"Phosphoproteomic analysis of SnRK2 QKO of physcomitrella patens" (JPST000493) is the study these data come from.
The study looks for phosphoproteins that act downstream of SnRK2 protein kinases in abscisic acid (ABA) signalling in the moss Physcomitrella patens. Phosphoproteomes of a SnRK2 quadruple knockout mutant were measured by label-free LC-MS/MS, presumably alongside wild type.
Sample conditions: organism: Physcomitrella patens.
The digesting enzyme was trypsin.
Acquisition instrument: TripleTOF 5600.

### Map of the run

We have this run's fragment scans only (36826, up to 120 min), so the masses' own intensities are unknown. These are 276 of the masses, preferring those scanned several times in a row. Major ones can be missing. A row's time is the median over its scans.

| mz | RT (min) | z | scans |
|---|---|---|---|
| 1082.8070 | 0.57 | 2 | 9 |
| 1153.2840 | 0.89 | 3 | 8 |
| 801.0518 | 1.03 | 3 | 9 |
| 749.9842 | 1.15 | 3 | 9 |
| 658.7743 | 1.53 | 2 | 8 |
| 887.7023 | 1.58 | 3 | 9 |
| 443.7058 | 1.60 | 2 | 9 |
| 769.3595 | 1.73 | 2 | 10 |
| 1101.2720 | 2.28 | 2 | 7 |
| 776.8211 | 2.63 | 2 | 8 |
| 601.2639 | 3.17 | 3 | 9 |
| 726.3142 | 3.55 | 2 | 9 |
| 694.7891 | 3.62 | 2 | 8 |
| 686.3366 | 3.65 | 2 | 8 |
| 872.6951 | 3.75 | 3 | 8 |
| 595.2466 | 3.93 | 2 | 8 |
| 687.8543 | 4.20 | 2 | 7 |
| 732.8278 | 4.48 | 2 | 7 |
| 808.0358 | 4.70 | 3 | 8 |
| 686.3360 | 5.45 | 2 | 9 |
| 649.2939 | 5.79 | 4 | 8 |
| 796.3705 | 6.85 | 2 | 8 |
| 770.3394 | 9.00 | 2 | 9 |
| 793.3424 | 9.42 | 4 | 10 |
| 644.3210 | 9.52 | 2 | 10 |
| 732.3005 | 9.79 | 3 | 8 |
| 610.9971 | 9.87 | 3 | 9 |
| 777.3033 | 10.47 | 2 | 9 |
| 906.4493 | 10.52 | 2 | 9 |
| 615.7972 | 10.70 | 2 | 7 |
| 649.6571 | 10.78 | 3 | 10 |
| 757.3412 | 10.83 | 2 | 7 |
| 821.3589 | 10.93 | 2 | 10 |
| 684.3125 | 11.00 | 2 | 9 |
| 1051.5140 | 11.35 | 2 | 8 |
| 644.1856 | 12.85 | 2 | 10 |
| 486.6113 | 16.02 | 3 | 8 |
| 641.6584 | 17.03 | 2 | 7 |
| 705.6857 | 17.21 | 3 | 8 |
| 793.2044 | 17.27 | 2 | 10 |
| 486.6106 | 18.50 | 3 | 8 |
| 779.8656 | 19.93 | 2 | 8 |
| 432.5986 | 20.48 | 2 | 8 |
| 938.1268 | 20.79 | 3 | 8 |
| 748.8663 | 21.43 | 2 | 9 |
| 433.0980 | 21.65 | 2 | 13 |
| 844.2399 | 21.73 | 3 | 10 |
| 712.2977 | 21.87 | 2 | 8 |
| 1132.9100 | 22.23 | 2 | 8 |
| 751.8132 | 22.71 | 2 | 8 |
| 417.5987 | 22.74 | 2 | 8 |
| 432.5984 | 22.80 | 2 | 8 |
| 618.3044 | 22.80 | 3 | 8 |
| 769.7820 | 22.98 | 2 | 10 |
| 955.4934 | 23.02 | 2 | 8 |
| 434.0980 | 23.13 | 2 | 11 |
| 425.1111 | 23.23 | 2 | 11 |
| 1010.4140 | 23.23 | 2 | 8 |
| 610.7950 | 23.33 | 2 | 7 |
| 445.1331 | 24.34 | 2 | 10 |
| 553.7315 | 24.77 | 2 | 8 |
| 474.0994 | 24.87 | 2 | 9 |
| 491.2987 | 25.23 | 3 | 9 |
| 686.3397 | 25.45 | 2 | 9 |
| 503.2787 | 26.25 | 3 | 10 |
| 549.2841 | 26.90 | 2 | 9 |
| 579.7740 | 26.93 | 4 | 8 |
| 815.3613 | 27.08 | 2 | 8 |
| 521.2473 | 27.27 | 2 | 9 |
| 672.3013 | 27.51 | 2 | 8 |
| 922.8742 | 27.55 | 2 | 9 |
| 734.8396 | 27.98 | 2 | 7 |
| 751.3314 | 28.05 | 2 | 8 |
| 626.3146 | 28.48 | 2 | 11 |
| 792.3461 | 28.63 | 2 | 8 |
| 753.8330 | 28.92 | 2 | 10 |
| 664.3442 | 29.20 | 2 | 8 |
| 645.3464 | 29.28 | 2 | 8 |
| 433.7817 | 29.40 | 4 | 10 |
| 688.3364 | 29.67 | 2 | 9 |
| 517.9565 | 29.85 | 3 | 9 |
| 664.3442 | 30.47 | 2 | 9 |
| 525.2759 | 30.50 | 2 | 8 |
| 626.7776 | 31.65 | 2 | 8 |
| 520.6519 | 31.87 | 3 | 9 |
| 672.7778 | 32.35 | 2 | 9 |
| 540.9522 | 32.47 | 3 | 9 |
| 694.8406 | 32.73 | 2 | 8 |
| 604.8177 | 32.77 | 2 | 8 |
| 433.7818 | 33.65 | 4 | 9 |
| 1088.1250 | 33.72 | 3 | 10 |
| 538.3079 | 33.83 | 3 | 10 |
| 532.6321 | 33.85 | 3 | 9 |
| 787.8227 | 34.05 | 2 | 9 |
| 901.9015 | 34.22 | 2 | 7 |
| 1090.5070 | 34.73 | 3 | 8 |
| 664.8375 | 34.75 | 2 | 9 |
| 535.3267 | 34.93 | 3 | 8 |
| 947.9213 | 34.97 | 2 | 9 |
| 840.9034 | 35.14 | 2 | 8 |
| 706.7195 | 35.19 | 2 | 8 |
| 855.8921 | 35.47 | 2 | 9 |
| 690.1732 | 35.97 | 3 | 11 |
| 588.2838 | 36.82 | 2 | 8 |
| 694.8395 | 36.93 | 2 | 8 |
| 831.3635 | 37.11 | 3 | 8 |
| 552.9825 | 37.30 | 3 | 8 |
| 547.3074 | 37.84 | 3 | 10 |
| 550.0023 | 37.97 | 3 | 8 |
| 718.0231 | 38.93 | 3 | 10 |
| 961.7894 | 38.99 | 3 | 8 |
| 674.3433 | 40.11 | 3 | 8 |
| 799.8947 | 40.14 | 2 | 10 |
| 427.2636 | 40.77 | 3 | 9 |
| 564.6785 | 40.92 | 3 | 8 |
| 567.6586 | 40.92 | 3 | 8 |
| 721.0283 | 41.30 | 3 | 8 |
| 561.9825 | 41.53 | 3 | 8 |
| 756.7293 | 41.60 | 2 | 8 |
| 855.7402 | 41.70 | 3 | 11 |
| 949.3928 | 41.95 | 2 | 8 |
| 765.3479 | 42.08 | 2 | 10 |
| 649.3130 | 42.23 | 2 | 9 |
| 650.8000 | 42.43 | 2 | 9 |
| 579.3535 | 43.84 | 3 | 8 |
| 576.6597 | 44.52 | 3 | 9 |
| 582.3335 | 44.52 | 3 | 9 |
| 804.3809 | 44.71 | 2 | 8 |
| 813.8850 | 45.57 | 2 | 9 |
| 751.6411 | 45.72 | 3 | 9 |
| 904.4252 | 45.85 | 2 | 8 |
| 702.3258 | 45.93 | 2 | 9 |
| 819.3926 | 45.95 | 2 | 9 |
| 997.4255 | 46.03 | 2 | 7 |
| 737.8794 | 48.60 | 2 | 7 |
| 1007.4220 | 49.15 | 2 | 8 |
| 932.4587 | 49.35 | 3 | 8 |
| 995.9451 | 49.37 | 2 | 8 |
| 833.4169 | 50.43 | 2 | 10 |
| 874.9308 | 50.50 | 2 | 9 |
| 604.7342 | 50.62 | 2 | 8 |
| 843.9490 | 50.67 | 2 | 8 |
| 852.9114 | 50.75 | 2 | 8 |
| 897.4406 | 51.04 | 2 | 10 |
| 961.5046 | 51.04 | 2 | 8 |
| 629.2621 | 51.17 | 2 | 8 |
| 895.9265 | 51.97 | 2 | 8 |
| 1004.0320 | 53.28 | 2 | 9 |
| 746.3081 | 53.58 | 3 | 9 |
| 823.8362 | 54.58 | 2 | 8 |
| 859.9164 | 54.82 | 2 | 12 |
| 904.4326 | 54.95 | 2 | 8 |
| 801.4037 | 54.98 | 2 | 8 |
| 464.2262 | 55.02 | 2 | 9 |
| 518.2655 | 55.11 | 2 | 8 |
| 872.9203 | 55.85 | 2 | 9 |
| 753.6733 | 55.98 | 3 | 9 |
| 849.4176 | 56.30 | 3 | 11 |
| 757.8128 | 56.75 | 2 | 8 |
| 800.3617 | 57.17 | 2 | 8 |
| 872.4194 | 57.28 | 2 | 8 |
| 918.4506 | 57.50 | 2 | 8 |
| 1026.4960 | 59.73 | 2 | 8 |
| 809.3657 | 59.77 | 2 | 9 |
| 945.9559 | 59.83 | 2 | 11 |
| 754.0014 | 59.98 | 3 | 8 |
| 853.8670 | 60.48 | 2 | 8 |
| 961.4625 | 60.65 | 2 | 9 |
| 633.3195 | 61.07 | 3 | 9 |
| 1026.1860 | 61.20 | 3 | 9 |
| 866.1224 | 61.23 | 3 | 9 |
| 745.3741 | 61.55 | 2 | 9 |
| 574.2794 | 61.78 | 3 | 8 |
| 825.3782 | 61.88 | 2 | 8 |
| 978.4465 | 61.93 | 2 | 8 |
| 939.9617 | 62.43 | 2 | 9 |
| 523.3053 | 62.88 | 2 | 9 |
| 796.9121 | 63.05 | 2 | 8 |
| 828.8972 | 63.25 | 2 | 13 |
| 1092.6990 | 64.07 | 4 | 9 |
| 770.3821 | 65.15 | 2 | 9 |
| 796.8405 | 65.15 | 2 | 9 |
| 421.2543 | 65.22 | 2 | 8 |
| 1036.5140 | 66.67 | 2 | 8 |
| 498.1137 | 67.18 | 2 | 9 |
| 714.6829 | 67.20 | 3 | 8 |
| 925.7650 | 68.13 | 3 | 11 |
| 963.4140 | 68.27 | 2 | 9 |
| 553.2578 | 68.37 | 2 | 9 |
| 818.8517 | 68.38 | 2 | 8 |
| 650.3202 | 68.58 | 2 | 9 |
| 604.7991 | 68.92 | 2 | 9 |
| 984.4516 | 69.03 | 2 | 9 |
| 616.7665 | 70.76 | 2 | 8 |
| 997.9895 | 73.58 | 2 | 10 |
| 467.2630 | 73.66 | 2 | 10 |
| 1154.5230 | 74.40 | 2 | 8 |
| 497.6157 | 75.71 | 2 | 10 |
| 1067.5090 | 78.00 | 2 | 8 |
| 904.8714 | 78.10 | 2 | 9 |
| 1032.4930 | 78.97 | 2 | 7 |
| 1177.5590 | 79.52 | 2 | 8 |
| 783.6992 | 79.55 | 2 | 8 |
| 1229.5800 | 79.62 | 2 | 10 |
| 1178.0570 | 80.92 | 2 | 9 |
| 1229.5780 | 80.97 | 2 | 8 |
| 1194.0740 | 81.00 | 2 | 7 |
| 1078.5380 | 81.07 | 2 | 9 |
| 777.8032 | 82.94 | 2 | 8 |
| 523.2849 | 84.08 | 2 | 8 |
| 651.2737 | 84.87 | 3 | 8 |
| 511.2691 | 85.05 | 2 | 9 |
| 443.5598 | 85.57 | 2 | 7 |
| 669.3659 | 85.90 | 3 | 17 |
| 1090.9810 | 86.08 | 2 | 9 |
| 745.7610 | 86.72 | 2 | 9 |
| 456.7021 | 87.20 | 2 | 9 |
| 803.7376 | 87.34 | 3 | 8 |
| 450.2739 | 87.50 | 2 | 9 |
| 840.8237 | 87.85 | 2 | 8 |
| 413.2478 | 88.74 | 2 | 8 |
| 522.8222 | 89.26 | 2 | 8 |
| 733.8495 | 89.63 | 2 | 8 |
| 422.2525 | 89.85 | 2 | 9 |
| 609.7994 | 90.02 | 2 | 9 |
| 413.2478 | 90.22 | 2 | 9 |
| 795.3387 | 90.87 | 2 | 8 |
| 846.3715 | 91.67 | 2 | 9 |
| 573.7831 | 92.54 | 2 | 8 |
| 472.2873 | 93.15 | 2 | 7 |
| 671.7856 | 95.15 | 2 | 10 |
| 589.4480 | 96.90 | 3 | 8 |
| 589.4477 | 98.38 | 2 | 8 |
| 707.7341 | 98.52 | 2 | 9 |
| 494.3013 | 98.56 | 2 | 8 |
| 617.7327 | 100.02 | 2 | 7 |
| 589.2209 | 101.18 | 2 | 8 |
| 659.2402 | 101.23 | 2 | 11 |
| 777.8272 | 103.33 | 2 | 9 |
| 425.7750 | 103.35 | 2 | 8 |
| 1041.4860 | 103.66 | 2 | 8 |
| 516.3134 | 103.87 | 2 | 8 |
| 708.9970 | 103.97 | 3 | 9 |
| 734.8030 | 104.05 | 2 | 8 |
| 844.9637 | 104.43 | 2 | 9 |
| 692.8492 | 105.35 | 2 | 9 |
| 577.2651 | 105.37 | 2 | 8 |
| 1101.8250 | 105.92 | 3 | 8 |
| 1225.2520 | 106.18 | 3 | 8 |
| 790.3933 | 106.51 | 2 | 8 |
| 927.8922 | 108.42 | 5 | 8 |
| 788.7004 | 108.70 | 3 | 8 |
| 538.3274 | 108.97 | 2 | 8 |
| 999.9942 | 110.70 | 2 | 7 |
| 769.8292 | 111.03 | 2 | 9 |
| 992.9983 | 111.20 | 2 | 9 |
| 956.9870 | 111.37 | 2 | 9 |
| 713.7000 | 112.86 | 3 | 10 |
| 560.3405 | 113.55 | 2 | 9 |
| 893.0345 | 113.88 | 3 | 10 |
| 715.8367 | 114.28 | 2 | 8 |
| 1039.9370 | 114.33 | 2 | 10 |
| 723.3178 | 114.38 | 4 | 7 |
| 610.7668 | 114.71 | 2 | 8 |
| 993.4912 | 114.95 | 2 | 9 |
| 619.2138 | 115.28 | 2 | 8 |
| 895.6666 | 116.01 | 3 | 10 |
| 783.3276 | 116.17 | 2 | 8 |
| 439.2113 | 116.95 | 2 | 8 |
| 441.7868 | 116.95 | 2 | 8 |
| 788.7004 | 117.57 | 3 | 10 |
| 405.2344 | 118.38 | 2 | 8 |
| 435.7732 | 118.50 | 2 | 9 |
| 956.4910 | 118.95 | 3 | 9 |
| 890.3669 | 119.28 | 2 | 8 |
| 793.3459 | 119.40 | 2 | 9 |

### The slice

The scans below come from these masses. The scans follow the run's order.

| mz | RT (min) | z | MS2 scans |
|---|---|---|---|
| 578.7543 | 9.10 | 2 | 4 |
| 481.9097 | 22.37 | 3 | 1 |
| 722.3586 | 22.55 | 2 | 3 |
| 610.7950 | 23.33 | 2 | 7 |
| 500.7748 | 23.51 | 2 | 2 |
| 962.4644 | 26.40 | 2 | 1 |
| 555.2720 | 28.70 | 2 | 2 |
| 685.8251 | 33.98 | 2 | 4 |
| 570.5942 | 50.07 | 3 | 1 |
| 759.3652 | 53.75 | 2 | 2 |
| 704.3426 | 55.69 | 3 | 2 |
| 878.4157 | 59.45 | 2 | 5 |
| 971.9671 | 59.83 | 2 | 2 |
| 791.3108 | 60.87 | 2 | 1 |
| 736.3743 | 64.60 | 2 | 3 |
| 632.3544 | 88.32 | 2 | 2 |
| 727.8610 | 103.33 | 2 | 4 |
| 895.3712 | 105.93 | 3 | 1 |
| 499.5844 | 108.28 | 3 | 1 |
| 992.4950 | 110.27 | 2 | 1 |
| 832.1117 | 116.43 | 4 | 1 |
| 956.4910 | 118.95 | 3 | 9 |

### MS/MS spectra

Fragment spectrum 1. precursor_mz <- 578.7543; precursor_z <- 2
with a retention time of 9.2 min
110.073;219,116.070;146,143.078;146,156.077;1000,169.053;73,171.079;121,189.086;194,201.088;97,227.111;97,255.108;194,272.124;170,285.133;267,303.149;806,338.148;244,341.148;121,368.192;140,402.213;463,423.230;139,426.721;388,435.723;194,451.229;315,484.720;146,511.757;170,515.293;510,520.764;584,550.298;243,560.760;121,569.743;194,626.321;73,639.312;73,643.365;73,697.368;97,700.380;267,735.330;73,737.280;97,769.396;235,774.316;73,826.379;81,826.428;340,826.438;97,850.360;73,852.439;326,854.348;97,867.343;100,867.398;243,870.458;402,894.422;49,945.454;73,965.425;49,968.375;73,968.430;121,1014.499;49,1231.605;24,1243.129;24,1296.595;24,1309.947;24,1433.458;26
Sequences that fit:
1. STTS(ph)GQLVFH [highly likely]
2. STT(ph)SGQLVFH [less likely]
Too few site-determining ions to place the modification firmly.
Fragments explained for the leading candidate: [(110.073, "imm H"), (156.077, "y1+"), (171.079, "b2-H2O+"), (189.086, "b2+"), (272.124, "b3-H2O+"), (303.149, "y2+"), (402.213, "y3+"), (435.723, "y8-H3PO4++"), (484.720, "y8++"), (515.293, "y4+"), (569.743, "p-H2O++"), (626.321, "y5-NH3+"), (643.365, "y5+"), (700.380, "y6+"), (737.280, "b7-H2O+"), (769.396, "y7-H3PO4+"), (850.360, "y7-NH3+"), (870.458, "y8-H3PO4+"), (968.430, "y8+")]

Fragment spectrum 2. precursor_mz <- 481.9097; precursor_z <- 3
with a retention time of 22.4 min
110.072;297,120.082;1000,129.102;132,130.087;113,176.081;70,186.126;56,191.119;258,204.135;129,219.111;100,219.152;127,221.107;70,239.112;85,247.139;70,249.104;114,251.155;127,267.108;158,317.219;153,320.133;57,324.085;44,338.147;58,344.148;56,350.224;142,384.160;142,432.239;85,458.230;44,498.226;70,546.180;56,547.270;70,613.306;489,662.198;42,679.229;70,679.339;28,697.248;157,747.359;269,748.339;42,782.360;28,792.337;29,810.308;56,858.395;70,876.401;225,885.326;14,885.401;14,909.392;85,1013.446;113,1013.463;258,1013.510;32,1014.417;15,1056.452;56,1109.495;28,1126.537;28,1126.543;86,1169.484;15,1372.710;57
Sequences that fit:
1. AFVIHEAEDDLGK [almost certain]
Peaks accounted for: [(110.072, "imm H"), (120.082, "imm F"), (129.102, "y1-H2O+"), (130.087, "y1-NH3+"), (191.119, "a2+"), (204.135, "y2+"), (219.111, "b2+"), (239.112, "HE-CO internal"), (267.108, "HE internal"), (317.219, "y3+"), (320.133, "HEA-H2O internal"), (338.147, "HEA internal"), (432.239, "y4+"), (458.230, "y12+++"), (498.226, "y9-H2O++"), (547.270, "y5+"), (613.306, "y11++"), (747.359, "y7+"), (858.395, "y8-H2O+"), (876.401, "y8+"), (1013.446, "y9+"), (1109.495, "b10-H2O+"), (1126.537, "y10+")]

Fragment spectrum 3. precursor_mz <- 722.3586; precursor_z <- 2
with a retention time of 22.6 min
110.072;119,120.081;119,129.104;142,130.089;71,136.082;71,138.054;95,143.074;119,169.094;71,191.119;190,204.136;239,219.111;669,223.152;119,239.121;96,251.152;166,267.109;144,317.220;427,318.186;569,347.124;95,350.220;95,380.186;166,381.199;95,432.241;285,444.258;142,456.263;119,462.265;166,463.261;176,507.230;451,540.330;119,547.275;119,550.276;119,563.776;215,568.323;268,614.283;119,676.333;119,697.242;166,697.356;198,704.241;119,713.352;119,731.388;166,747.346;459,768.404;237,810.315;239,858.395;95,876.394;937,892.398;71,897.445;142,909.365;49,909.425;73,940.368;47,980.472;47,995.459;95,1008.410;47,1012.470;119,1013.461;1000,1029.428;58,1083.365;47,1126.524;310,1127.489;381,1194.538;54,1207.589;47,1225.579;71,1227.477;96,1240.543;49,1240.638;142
The same neutral mass as scan 2, at another charge and at about the same time. Recurring here: that scan's y2+, y3+, y4+, y5+, y7+, y8+, y9+ and y10+.
Sequences that fit:
1. AFVIHEAEDDLGK [almost certain]
Peaks accounted for: [(110.072, "imm H"), (120.081, "imm F"), (129.104, "y1-H2O+"), (191.119, "a2+"), (204.136, "y2+"), (219.111, "b2+"), (251.152, "IH internal"), (267.109, "HE internal"), (317.220, "y3+"), (318.186, "b3+"), (350.220, "VIH internal"), (432.241, "y4+"), (507.230, "y9++"), (540.330, "a5+"), (547.275, "y5+"), (563.776, "y10++"), (568.323, "b5+"), (697.356, "b6+"), (713.352, "p-H2O++"), (747.346, "y7+"), (768.404, "b7+"), (858.395, "y8-H2O+"), (876.394, "y8+"), (897.445, "b8+"), (995.459, "y9-H2O+"), (1012.470, "b9+"), (1013.461, "y9+"), (1126.524, "y10+"), (1127.489, "b10+"), (1207.589, "y11-H2O+")]

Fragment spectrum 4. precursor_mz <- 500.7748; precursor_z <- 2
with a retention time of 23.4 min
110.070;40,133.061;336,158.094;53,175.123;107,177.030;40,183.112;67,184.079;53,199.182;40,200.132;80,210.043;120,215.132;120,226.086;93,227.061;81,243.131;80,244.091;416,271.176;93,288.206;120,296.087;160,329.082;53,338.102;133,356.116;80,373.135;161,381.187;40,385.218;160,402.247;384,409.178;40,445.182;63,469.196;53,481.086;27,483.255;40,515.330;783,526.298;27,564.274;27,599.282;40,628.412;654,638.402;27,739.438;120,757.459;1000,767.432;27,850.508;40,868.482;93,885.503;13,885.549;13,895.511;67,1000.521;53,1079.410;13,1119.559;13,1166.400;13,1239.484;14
Sequences that fit:
1. DQELINLR [almost certain]
Peaks accounted for: [(158.094, "y1-NH3+"), (226.086, "b2-H2O+"), (243.131, "EL internal"), (244.091, "b2+"), (271.176, "y2-NH3+"), (288.206, "y2+"), (356.116, "b3-NH3+"), (373.135, "b3+"), (385.218, "y3-NH3+"), (402.247, "y3+"), (469.196, "b4-NH3+"), (515.330, "y4+"), (628.412, "y5+"), (739.438, "y6-H2O+"), (757.459, "y6+"), (868.482, "y7-NH3+"), (885.503, "y7+")]

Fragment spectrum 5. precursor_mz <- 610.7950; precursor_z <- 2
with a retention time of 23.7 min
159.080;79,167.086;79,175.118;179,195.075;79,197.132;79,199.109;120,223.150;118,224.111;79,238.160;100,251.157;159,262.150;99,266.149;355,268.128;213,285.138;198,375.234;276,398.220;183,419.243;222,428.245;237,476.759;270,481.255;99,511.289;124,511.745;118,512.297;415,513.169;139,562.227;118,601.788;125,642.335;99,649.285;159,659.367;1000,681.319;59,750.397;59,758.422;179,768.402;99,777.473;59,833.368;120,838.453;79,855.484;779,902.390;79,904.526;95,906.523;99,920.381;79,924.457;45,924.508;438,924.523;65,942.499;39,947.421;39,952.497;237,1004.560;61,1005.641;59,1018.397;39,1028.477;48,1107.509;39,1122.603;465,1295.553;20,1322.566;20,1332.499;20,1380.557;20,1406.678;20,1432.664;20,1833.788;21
Sequences that fit:
1. TPS(ph)PVFHLSR [almost certain]
Peaks accounted for: [(175.118, "y1+"), (199.109, "b2+"), (262.150, "y2+"), (268.128, "b3-H3PO4+"), (375.234, "y3+"), (398.220, "FHL internal"), (419.243, "y7-H2O++"), (428.245, "y7++"), (481.255, "PVFH internal"), (511.289, "y9-H3PO4++"), (511.745, "y8++"), (512.297, "y4+"), (562.227, "b5+"), (601.788, "p-H2O++"), (642.335, "y5-NH3+"), (659.367, "y5+"), (758.422, "y6+"), (838.453, "y7-NH3+"), (855.484, "y7+"), (924.508, "y8-H3PO4+"), (1028.477, "b9-H2O+")]

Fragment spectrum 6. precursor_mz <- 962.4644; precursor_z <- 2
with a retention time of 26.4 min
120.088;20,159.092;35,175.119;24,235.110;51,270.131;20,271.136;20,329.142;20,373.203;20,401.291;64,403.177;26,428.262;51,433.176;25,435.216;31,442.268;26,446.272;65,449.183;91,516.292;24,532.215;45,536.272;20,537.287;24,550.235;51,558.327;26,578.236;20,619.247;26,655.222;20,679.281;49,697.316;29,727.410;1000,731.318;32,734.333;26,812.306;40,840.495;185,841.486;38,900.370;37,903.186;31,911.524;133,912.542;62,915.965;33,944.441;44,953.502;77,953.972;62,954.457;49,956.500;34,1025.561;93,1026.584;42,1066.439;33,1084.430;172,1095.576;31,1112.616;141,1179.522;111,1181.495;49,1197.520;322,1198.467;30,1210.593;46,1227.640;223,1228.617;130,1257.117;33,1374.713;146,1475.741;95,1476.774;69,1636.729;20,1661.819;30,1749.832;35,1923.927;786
Sequences that fit:
1. DFWTFDSNALPNDLIR [almost certain]
Peaks accounted for: [(159.092, "imm W"), (175.119, "y1+"), (235.110, "a2+"), (401.291, "y3+"), (449.183, "b3+"), (532.215, "b4-H2O+"), (550.235, "b4+"), (679.281, "b5-H2O+"), (727.410, "y6+"), (840.495, "y7+"), (911.524, "y8+"), (1025.561, "y9+"), (1066.439, "b9-H2O+"), (1084.430, "b9+"), (1095.576, "y10-NH3+"), (1112.616, "y10+"), (1179.522, "b10-H2O+"), (1197.520, "b10+"), (1210.593, "y11-NH3+"), (1227.640, "y11+"), (1374.713, "y12+"), (1475.741, "y13+"), (1636.729, "b14+"), (1661.819, "y14+"), (1749.832, "b15+"), (1923.927, "p+")]

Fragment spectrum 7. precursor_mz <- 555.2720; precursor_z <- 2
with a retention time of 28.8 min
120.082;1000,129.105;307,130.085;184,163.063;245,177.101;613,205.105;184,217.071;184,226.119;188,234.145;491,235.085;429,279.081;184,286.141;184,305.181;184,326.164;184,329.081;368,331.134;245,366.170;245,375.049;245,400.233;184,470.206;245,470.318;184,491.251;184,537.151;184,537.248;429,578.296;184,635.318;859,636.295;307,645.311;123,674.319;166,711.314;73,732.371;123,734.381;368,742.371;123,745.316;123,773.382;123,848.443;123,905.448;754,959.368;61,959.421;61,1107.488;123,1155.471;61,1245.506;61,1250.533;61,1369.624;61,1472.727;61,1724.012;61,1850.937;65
Sequences that fit:
1. GFGNVGSWASK [almost certain]
Peaks accounted for: [(120.082, "imm F"), (130.085, "y1-NH3+"), (177.101, "a2+"), (234.145, "y2+"), (305.181, "y3+"), (578.296, "y5+"), (635.318, "y6+"), (734.381, "y7+"), (905.448, "y9+")]

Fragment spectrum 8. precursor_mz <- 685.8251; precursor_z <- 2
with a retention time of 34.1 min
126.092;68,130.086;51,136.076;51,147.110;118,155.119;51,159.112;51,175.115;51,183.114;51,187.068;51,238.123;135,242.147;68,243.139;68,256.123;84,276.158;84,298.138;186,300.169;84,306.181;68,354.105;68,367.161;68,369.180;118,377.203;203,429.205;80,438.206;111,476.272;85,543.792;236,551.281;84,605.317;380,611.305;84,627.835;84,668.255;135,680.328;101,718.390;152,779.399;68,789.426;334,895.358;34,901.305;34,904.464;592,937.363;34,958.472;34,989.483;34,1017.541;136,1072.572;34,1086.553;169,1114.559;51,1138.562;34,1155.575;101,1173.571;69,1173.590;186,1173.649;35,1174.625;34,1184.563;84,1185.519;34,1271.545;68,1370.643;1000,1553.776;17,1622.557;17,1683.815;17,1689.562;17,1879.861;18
Sequences that fit:
1. VSS(ph)LDALEVTEK [highly likely]
Peaks accounted for: [(130.086, "y1-NH3+"), (159.112, "a2+"), (276.158, "y2+"), (354.105, "b3+"), (377.203, "y3+"), (476.272, "y4+"), (543.792, "y10-H3PO4++"), (605.317, "y5+"), (718.390, "y6+"), (789.426, "y7+"), (904.464, "y8+"), (1017.541, "y9+"), (1086.553, "y10-H3PO4+"), (1173.590, "y11-H3PO4+"), (1184.563, "y10+"), (1370.643, "p+")]

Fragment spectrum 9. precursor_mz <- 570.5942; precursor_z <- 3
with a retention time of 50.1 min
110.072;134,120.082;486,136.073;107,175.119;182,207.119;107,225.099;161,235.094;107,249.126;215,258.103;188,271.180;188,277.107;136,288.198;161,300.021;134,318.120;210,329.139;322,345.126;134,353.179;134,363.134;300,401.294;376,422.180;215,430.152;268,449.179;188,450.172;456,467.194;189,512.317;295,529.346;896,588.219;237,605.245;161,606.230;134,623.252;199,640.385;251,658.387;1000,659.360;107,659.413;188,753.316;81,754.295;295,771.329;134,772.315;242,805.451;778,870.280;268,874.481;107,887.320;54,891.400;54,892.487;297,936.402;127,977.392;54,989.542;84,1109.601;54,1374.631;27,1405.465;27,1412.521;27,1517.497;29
Sequences that fit:
1. QNHSSS(ph)PSFEQLIR [more likely than not]
2. QNHSS(ph)SPSFEQLIR [less likely]
Too few site-determining ions to place the modification firmly.
Fragments explained for the leading candidate: [(110.072, "imm H"), (120.082, "imm F"), (175.119, "y1+"), (225.099, "b2-H2O+"), (271.180, "y2-NH3+"), (288.198, "y2+"), (401.294, "y3+"), (450.172, "b4-NH3+"), (467.194, "b4+"), (512.317, "y4-NH3+"), (529.346, "y4+"), (623.252, "b6-H3PO4+"), (640.385, "y5-H2O+"), (658.387, "y5+"), (805.451, "y6+"), (874.481, "y7-H2O+"), (887.320, "b8-H2O+"), (892.487, "y7+"), (989.542, "y8+")]

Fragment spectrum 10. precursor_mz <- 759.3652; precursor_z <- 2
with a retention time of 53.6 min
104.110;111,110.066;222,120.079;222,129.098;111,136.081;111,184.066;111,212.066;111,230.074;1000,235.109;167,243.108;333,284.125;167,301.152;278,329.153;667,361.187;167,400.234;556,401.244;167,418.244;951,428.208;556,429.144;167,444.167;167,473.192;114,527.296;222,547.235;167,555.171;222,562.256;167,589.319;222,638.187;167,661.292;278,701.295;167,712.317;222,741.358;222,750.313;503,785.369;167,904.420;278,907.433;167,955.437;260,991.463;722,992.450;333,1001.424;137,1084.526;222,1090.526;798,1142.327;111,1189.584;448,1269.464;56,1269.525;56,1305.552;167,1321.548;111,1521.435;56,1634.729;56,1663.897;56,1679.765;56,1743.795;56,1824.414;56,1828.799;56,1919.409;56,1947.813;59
Sequences that fit:
1. DNVVVSTSC(cam)SLLHS [highly likely]
Peaks accounted for: [(212.066, "b2-H2O+"), (230.074, "b2+"), (243.108, "y2+"), (301.152, "a3+"), (428.208, "b4+"), (785.369, "b8-NH3+"), (904.420, "y8+"), (991.463, "y9+"), (1090.526, "y10+"), (1189.584, "y11+")]

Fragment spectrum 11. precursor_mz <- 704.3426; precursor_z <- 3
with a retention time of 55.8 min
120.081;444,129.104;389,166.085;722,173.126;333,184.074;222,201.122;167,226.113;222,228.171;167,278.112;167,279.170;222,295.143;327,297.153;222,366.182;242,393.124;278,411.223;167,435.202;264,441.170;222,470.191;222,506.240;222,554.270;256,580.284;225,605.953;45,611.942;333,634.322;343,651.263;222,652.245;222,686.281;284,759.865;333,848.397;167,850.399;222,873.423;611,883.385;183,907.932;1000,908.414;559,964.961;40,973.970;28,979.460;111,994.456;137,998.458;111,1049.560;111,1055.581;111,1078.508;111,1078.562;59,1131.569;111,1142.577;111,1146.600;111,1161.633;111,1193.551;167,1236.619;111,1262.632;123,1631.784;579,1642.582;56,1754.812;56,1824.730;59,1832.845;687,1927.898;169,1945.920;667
Sequences that fit:
1. VKS(ph)PQASATKPDNNLNSLF [more likely than not]
2. VKSPQAS(ph)ATKPDNNLNSLF [less likely]
Too few site-determining ions to place the modification firmly.
Fragments explained for the leading candidate: [(120.081, "imm F"), (166.085, "y1+"), (201.122, "SL internal"), (228.171, "b2+"), (279.170, "y2+"), (297.153, "PQA internal"), (441.170, "PDNN internal"), (759.865, "b14++"), (873.423, "b16++"), (907.932, "b17-H2O++"), (908.414, "b17-NH3++"), (964.961, "b18-NH3++"), (1078.508, "b10+"), (1262.632, "y11+"), (1631.784, "b15+"), (1832.845, "b17+"), (1927.898, "b18-H2O+"), (1945.920, "b18+")]

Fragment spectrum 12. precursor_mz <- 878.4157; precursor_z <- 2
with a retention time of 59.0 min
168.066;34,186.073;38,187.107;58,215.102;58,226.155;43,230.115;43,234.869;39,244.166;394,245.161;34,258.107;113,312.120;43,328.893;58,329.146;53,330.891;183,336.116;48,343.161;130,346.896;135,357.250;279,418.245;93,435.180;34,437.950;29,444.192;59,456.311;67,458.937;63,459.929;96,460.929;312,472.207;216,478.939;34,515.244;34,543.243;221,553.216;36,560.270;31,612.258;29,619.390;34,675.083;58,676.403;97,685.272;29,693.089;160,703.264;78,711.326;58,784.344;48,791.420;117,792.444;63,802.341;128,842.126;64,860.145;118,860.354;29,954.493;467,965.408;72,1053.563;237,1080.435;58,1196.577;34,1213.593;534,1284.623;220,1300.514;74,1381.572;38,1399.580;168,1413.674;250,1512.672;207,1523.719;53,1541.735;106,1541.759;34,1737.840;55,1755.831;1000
Sequences that fit:
1. DVQEAC(cam)VYDGYVLPK [almost certain]
Peaks accounted for: [(187.107, "a2+"), (215.102, "b2+"), (226.155, "y2-H2O+"), (230.115, "QE-CO internal"), (244.166, "y2+"), (258.107, "QE internal"), (329.146, "QEA internal"), (343.161, "b3+"), (357.250, "y3+"), (456.311, "y4+"), (472.207, "b4+"), (515.244, "a5+"), (543.243, "b5+"), (619.390, "y5+"), (676.403, "y6+"), (685.272, "b6-H2O+"), (703.264, "b6+"), (791.420, "y7+"), (802.341, "b7+"), (954.493, "y8+"), (965.408, "b8+"), (1053.563, "y9+"), (1080.435, "b9+"), (1196.577, "y10-NH3+"), (1213.593, "y10+"), (1284.623, "y11+"), (1300.514, "b11+"), (1381.572, "b12-H2O+"), (1399.580, "b12+"), (1413.674, "y12+"), (1512.672, "b13+"), (1523.719, "y13-H2O+"), (1541.735, "y13+"), (1755.831, "p+")]

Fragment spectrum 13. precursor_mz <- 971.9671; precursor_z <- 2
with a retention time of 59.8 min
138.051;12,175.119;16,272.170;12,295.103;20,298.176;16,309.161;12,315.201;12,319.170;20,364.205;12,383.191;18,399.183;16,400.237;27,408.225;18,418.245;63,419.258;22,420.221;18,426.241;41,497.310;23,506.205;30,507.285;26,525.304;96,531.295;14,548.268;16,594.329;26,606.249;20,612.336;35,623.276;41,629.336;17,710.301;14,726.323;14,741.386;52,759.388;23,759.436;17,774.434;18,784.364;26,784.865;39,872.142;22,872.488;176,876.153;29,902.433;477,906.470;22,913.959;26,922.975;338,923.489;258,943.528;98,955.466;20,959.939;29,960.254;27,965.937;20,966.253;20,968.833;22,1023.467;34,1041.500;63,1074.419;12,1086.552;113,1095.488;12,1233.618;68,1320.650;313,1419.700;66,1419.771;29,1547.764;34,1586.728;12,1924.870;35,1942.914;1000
Sequences that fit:
1. T(ph)LTQVSFIAPQEQTGSR [highly likely]
Peaks accounted for: [(175.119, "y1+"), (295.103, "b2+"), (298.176, "b3-H3PO4+"), (319.170, "y3+"), (420.221, "y4+"), (426.241, "b4-H3PO4+"), (506.205, "b4-H2O+"), (525.304, "b5-H3PO4+"), (548.268, "y5+"), (606.249, "b5-NH3+"), (612.336, "b6-H3PO4+"), (623.276, "b5+"), (710.301, "b6+"), (759.388, "b7-H3PO4+"), (872.488, "b8-H3PO4+"), (902.433, "y8+"), (922.975, "p-H3PO4++"), (943.528, "b9-H3PO4+"), (955.466, "y9-H2O+"), (1041.500, "b9+"), (1086.552, "y10+"), (1233.618, "y11+"), (1320.650, "y12+"), (1419.700, "y13+"), (1547.764, "y14+"), (1942.914, "p+")]

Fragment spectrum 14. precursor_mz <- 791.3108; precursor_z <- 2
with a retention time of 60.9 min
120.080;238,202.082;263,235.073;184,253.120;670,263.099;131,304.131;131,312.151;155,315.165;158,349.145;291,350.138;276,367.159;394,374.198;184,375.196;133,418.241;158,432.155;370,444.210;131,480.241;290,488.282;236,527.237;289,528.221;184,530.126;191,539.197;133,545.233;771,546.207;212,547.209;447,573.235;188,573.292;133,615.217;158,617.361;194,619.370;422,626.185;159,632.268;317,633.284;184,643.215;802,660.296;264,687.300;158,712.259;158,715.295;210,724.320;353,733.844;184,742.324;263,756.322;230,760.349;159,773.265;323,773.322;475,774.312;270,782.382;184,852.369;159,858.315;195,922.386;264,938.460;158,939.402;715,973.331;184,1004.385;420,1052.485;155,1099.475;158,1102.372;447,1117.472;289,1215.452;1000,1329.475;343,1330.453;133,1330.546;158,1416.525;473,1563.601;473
Sequences that fit:
1. SM(ox)S(ph)QLSQDEINSF [more likely than not]
2. S(ph)M(ox)SQLSQDEINSF [less likely]
Too few site-determining ions to place the modification firmly.
Fragments explained for the leading candidate: [(120.080, "imm F"), (202.082, "NS internal"), (235.073, "b2+"), (253.120, "y2+"), (315.165, "INS internal"), (349.145, "y3-H2O+"), (350.138, "y3-NH3+"), (367.159, "y3+"), (432.155, "b4-H3PO4+"), (444.210, "LSQD internal"), (480.241, "y4+"), (530.126, "b4+"), (545.233, "b5-H3PO4+"), (615.217, "a5+"), (626.185, "b5-NH3+"), (632.268, "b6-H3PO4+"), (643.215, "b5+"), (724.320, "y6+"), (742.324, "p-H3PO4++"), (852.369, "y7+"), (858.315, "b7+"), (922.386, "y8-NH3+"), (939.402, "y8+"), (973.331, "b8+"), (1004.385, "b9-H3PO4+"), (1052.485, "y9+"), (1102.372, "b9+"), (1117.472, "b10-H3PO4+"), (1215.452, "b10+"), (1416.525, "b12+")]

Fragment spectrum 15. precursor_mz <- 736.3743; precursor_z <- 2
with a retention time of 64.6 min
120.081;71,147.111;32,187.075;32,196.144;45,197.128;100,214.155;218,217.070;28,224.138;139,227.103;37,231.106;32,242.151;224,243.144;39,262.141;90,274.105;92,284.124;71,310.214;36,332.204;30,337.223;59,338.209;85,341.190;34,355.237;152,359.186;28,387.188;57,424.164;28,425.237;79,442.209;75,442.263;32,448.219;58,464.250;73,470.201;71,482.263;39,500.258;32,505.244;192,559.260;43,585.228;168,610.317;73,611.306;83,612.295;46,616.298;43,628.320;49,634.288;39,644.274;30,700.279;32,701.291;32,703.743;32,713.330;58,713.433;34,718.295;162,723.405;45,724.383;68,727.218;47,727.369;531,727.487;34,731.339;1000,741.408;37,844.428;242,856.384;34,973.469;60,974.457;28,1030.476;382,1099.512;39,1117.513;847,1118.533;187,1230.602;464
Sequences that fit:
1. QLISGELPEGWDK [almost certain]
Peaks accounted for: [(147.111, "y1+"), (214.155, "a2+"), (224.138, "b2-H2O+"), (227.103, "PE internal"), (242.151, "b2+"), (262.141, "y2+"), (274.105, "SGE internal"), (284.124, "PEG internal"), (337.223, "b3-H2O+"), (338.209, "b3-NH3+"), (355.237, "b3+"), (387.188, "ISGE internal"), (425.237, "b4-NH3+"), (442.263, "b4+"), (448.219, "y3+"), (470.201, "PEGW internal"), (482.263, "b5-NH3+"), (505.244, "y4+"), (559.260, "y10++"), (585.228, "PEGWD internal"), (610.317, "b6-H2O+"), (611.306, "b6-NH3+"), (628.320, "b6+"), (634.288, "y5+"), (713.330, "y6-H2O+"), (723.405, "b7-H2O+"), (724.383, "b7-NH3+"), (727.369, "p-H2O++"), (731.339, "y6+"), (741.408, "b7+"), (844.428, "y7+"), (973.469, "y8+"), (1030.476, "y9+"), (1099.512, "y10-H2O+"), (1117.513, "y10+"), (1230.602, "y11+")]

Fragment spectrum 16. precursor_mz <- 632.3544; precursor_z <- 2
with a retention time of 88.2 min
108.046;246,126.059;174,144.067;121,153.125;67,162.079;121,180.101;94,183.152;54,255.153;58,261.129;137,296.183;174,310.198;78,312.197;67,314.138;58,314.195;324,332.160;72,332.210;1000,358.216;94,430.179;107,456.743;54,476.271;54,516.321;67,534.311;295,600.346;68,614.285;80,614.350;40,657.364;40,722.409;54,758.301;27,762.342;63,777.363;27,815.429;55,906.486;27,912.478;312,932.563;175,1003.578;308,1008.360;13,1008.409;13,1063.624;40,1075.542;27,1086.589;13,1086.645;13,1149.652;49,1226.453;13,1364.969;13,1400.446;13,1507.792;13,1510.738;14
Sequences that fit:
1. LM(ox)APIFVELSK [highly likely]
Peaks accounted for: [(261.129, "b2+"), (332.160, "b3+"), (476.271, "y4+"), (722.409, "y6+"), (932.563, "y8+"), (1003.578, "y9+")]

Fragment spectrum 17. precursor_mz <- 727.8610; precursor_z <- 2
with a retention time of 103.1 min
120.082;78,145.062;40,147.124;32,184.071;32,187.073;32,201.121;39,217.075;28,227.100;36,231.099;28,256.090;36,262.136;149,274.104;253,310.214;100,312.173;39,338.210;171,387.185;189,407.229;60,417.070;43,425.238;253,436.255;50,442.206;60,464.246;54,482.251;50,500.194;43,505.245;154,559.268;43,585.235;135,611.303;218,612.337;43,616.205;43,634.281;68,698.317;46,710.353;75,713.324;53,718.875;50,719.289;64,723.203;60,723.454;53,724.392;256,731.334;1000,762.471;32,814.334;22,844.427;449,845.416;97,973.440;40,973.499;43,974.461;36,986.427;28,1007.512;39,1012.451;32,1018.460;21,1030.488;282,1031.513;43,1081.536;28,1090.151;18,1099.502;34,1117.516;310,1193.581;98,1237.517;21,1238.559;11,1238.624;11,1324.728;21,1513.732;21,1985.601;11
Relative to scan 15, this peptide measures about 17.03 Da lighter. Shared peaks include that scan's y2+, y4+, y5+, y6+, y7+, y9+, y10+ and y10++. Moved by the same mass: that scan's b3+ to 338.210, b4+ to 425.238, b6+ to 611.303, b7+ to 724.392.
Sequences that fit:
1. (pyro)-QLISGELPEGWDK [almost certain]
Peaks accounted for: [(145.062, "SG internal"), (187.073, "GE internal"), (262.136, "y2+"), (274.104, "SGE internal"), (310.214, "a3+"), (338.210, "b3+"), (387.185, "ISGE internal"), (407.229, "b4-H2O+"), (425.238, "b4+"), (464.246, "b5-H2O+"), (482.251, "b5+"), (505.245, "y4+"), (559.268, "y10++"), (611.303, "b6+"), (634.281, "y5+"), (713.324, "y6-H2O+"), (724.392, "b7+"), (731.334, "y6+"), (844.427, "y7+"), (1007.512, "b10+"), (1030.488, "y9+"), (1099.502, "y10-H2O+"), (1117.516, "y10+"), (1193.581, "b11+")]

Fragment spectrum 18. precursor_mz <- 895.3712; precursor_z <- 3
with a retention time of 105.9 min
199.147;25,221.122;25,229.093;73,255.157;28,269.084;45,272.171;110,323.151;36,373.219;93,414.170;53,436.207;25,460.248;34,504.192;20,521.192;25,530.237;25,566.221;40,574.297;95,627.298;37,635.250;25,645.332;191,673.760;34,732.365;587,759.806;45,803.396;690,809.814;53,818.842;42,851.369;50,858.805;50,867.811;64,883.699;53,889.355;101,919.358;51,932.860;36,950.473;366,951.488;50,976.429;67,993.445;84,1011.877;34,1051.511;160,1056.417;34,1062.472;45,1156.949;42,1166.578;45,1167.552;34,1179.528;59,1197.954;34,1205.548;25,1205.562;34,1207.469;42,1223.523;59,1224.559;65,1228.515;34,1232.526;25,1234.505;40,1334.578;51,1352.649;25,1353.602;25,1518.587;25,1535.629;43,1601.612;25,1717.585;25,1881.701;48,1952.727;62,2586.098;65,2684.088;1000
Sequences that fit:
1. NNGQSVNHAAS(ph)GDEGDTFASANSTPR [almost certain]
Peaks accounted for: [(229.093, "b2+"), (269.084, "b3-NH3+"), (272.171, "y2+"), (373.219, "y3+"), (414.170, "b4+"), (460.248, "y4+"), (574.297, "y5+"), (645.332, "y6+"), (732.365, "y7+"), (803.396, "y8+"), (818.842, "b17-H3PO4++"), (851.369, "b8+"), (858.805, "b17-H2O++"), (867.811, "b17++"), (889.355, "p-H2O+++"), (932.860, "b18-NH3++"), (950.473, "y9+"), (976.429, "b10-NH3+"), (993.445, "b10+"), (1011.877, "b20-NH3++"), (1051.511, "y10+"), (1062.472, "b11-H3PO4+"), (1179.528, "y24-H3PO4++"), (1197.954, "b24-H2O++"), (1205.548, "y12-H2O+"), (1228.515, "y24++"), (1234.505, "b13-H3PO4+"), (1334.578, "y13-H2O+"), (1518.587, "b15+"), (1535.629, "b16-H3PO4+"), (1717.585, "b17-NH3+"), (1881.701, "b18+"), (1952.727, "b19+"), (2684.088, "p+")]

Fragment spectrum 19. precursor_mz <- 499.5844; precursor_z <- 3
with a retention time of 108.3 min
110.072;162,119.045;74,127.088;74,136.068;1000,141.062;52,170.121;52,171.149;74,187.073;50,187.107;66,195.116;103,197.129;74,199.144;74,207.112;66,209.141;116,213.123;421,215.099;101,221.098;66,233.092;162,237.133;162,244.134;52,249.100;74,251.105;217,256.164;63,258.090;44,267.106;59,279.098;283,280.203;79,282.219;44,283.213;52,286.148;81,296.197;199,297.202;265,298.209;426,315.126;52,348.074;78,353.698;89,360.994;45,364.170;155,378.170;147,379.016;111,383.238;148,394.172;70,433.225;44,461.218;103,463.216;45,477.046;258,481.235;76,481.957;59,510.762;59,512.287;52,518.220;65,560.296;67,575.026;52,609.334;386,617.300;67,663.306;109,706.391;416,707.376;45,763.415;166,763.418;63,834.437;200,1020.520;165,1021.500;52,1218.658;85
Sequences that fit:
1. YDVVGEAGPPEHVK [almost certain]
Peaks accounted for: [(110.072, "imm H"), (251.105, "a2+"), (279.098, "b2+"), (353.698, "y6++"), (378.170, "b3+"), (383.238, "y3+"), (461.218, "PPEH internal"), (510.762, "y10++"), (512.287, "y4+"), (560.296, "y11++"), (609.334, "y5+"), (663.306, "b6+"), (706.391, "y6+"), (763.415, "y7+"), (834.437, "y8+"), (1020.520, "y10+"), (1218.658, "y12+")]

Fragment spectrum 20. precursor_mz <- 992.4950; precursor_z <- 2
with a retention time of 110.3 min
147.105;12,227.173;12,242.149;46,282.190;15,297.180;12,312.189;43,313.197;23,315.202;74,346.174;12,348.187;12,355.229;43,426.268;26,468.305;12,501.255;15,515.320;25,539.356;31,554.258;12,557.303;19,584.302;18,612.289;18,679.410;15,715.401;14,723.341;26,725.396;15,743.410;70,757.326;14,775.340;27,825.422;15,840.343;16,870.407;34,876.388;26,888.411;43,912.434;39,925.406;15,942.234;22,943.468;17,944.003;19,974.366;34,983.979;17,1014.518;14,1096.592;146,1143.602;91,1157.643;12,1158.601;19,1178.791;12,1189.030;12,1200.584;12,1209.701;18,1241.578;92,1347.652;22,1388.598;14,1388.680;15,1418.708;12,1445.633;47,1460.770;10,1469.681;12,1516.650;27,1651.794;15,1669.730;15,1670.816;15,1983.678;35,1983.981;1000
Sequences that fit:
1. LQLLAGM(ox)PS(ph)GYLESLPAK [more likely than not]
2. LQLLAGM(ox)PSGYLES(ph)LPAK [less likely]
Too few site-determining ions to place the modification firmly.
Fragments explained for the leading candidate: [(242.149, "b2+"), (315.202, "y3+"), (355.229, "b3+"), (426.268, "QLLA internal"), (515.320, "y5+"), (539.356, "b5+"), (612.289, "y11-H2O++"), (679.410, "b7-CH4SO+"), (725.396, "b7-H2O+"), (743.410, "b7+"), (943.468, "b9-CH4SO+"), (983.979, "p-NH3++"), (1143.602, "y11-H3PO4+"), (1241.578, "y11+"), (1347.652, "y13-H3PO4+"), (1388.598, "y12+"), (1418.708, "y14-H3PO4+"), (1445.633, "y13+"), (1469.681, "b13+"), (1516.650, "y14+"), (1651.794, "b15-H2O+"), (1983.981, "p+")]

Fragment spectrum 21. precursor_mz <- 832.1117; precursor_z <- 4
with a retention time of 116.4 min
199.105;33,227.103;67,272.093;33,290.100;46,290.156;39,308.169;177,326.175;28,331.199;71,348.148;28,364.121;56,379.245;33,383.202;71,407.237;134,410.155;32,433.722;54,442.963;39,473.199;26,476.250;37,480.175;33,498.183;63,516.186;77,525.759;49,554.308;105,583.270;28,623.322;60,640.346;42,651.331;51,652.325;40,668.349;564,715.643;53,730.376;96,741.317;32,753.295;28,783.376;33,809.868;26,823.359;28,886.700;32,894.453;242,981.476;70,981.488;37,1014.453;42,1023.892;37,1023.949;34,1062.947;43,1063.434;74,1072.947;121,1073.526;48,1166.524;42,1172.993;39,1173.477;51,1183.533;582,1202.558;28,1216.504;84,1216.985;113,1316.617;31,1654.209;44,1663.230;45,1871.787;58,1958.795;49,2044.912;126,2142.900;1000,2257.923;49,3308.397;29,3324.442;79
Sequences that fit:
1. AVHVFNPESSDPSSSNQQNEDEVSSRS(ph)PSK [more likely than not]
2. AVHVFNPESSDPSSSNQQNEDEVSS(ph)RSPSK [less likely]
Too few site-determining ions to place the modification firmly.
Fragments explained for the leading candidate: [(227.103, "PE internal"), (290.100, "SSD internal"), (290.156, "b3-H2O+"), (308.169, "b3+"), (331.199, "y3+"), (379.245, "a4+"), (383.202, "b7++"), (407.237, "b4+"), (473.199, "PSSSN internal"), (525.759, "b10-H2O++"), (554.308, "b5+"), (583.270, "b11-H2O++"), (651.331, "b6-NH3+"), (668.349, "b6+"), (730.376, "y7-H3PO4+"), (741.317, "y6+"), (886.700, "y24+++"), (894.453, "b8+"), (981.476, "b9+"), (1062.947, "y19-H2O++"), (1063.434, "y19-NH3++"), (1073.526, "y10-H3PO4+"), (1166.524, "b11-NH3+"), (1172.993, "y21++"), (1183.533, "b11+"), (1202.558, "y11-H3PO4+"), (1216.504, "y22++"), (1316.617, "y12-H3PO4+"), (1871.787, "y16+"), (1958.795, "y17+"), (2044.912, "y19-H3PO4+"), (2142.900, "y19+"), (2257.923, "y20+")]

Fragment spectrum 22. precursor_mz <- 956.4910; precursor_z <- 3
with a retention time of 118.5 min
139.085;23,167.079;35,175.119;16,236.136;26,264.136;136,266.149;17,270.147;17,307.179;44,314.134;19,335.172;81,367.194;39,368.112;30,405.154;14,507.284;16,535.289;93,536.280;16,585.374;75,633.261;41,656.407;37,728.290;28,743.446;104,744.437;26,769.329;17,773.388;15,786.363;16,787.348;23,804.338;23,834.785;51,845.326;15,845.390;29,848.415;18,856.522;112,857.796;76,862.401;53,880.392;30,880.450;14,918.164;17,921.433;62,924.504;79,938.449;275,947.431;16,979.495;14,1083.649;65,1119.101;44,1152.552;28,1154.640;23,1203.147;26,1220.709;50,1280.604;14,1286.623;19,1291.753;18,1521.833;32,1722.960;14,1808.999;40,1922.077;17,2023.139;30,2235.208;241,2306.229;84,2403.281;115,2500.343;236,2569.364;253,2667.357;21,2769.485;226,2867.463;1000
Sequences that fit:
1. SLS(ph)PPAPDTLSSITEAHQVISAPSLIR [about even]
2. S(ph)LSPPAPDTLSSITEAHQVISAPSLIR [about even]
Too few site-determining ions to place the modification firmly.
Fragments explained for the leading candidate: [(175.119, "y1+"), (266.149, "PPA internal"), (270.147, "b3-H3PO4+"), (314.134, "PDT internal"), (367.194, "b4-H3PO4+"), (535.289, "b6-H3PO4+"), (585.374, "y5+"), (633.261, "b6+"), (656.407, "y6+"), (743.446, "y7+"), (848.415, "b9-H3PO4+"), (856.522, "y8+"), (1083.649, "y10+"), (1220.709, "y11+"), (1291.753, "y12+"), (1521.833, "y14+"), (1808.999, "y17+"), (1922.077, "y18+"), (2023.139, "y19+"), (2235.208, "y21+"), (2306.229, "y22+"), (2403.281, "y23+"), (2500.343, "y24+"), (2569.364, "y25-H3PO4+"), (2667.357, "y25+"), (2867.463, "p+")]

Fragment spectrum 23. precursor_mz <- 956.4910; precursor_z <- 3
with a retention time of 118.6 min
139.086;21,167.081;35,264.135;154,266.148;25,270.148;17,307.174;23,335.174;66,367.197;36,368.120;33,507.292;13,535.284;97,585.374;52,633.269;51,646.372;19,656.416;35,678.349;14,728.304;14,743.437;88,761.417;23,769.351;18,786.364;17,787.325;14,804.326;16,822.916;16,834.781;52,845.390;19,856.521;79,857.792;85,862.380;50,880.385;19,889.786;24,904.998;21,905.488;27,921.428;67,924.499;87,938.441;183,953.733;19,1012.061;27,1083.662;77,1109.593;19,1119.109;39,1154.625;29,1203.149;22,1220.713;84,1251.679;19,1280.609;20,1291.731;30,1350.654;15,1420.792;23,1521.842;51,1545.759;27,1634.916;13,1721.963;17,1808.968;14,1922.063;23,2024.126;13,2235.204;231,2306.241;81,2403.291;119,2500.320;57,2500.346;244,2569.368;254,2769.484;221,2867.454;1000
Sequences that fit:
1. SLS(ph)PPAPDTLSSITEAHQVISAPSLIR [about even]
2. S(ph)LSPPAPDTLSSITEAHQVISAPSLIR [about even]
Too few site-determining ions to place the modification firmly.
Fragments explained for the leading candidate: [(266.148, "PPA internal"), (270.148, "b3-H3PO4+"), (367.197, "b4-H3PO4+"), (368.120, "b3+"), (535.284, "b6-H3PO4+"), (585.374, "y5+"), (633.269, "b6+"), (646.372, "y12++"), (656.416, "y6+"), (743.437, "y7+"), (761.417, "y14++"), (856.521, "y8+"), (889.786, "y25+++"), (904.998, "y17++"), (1012.061, "y19++"), (1083.662, "y10+"), (1109.593, "y21-NH3++"), (1220.713, "y11+"), (1291.731, "y12+"), (1420.792, "y13+"), (1521.842, "y14+"), (1634.916, "y15+"), (1721.963, "y16+"), (1808.968, "y17+"), (1922.063, "y18+"), (2235.204, "y21+"), (2306.241, "y22+"), (2403.291, "y23+"), (2500.346, "y24+"), (2569.368, "y25-H3PO4+"), (2867.454, "p+")]

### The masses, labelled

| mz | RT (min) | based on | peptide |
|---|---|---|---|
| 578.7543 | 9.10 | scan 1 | STTS(ph)GQLVFH (site uncertain) |
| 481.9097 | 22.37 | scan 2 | AFVIHEAEDDLGK |
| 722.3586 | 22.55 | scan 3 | AFVIHEAEDDLGK |
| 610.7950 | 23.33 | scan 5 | TPS(ph)PVFHLSR |
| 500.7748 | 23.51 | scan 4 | DQELINLR |
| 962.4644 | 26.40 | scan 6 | DFWTFDSNALPNDLIR |
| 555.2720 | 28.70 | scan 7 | GFGNVGSWASK |
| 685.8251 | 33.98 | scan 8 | VSS(ph)LDALEVTEK |
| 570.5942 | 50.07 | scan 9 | QNHSSS(ph)PSFEQLIR (site uncertain) |
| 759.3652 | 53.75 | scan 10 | DNVVVSTSC(cam)SLLHS |
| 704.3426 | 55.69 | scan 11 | VKS(ph)PQASATKPDNNLNSLF (site uncertain) |
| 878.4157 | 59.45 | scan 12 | DVQEAC(cam)VYDGYVLPK |
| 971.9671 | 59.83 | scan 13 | T(ph)LTQVSFIAPQEQTGSR |
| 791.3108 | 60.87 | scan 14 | SM(ox)S(ph)QLSQDEINSF (site uncertain) |
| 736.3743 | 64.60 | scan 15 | QLISGELPEGWDK |
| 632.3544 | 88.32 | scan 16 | LM(ox)APIFVELSK |
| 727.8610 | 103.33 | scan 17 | (pyro)-QLISGELPEGWDK |
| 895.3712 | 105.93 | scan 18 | NNGQSVNHAAS(ph)GDEGDTFASANSTPR |
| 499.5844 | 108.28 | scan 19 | YDVVGEAGPPEHVK |
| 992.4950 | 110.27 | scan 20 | LQLLAGM(ox)PS(ph)GYLESLPAK (site uncertain) |
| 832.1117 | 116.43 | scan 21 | AVHVFNPESSDPSSSNQQNEDEVSSRS(ph)PSK (site uncertain) |
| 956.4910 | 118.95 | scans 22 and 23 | SLS(ph)PPAPDTLSSITEAHQVISAPSLIR (site uncertain) |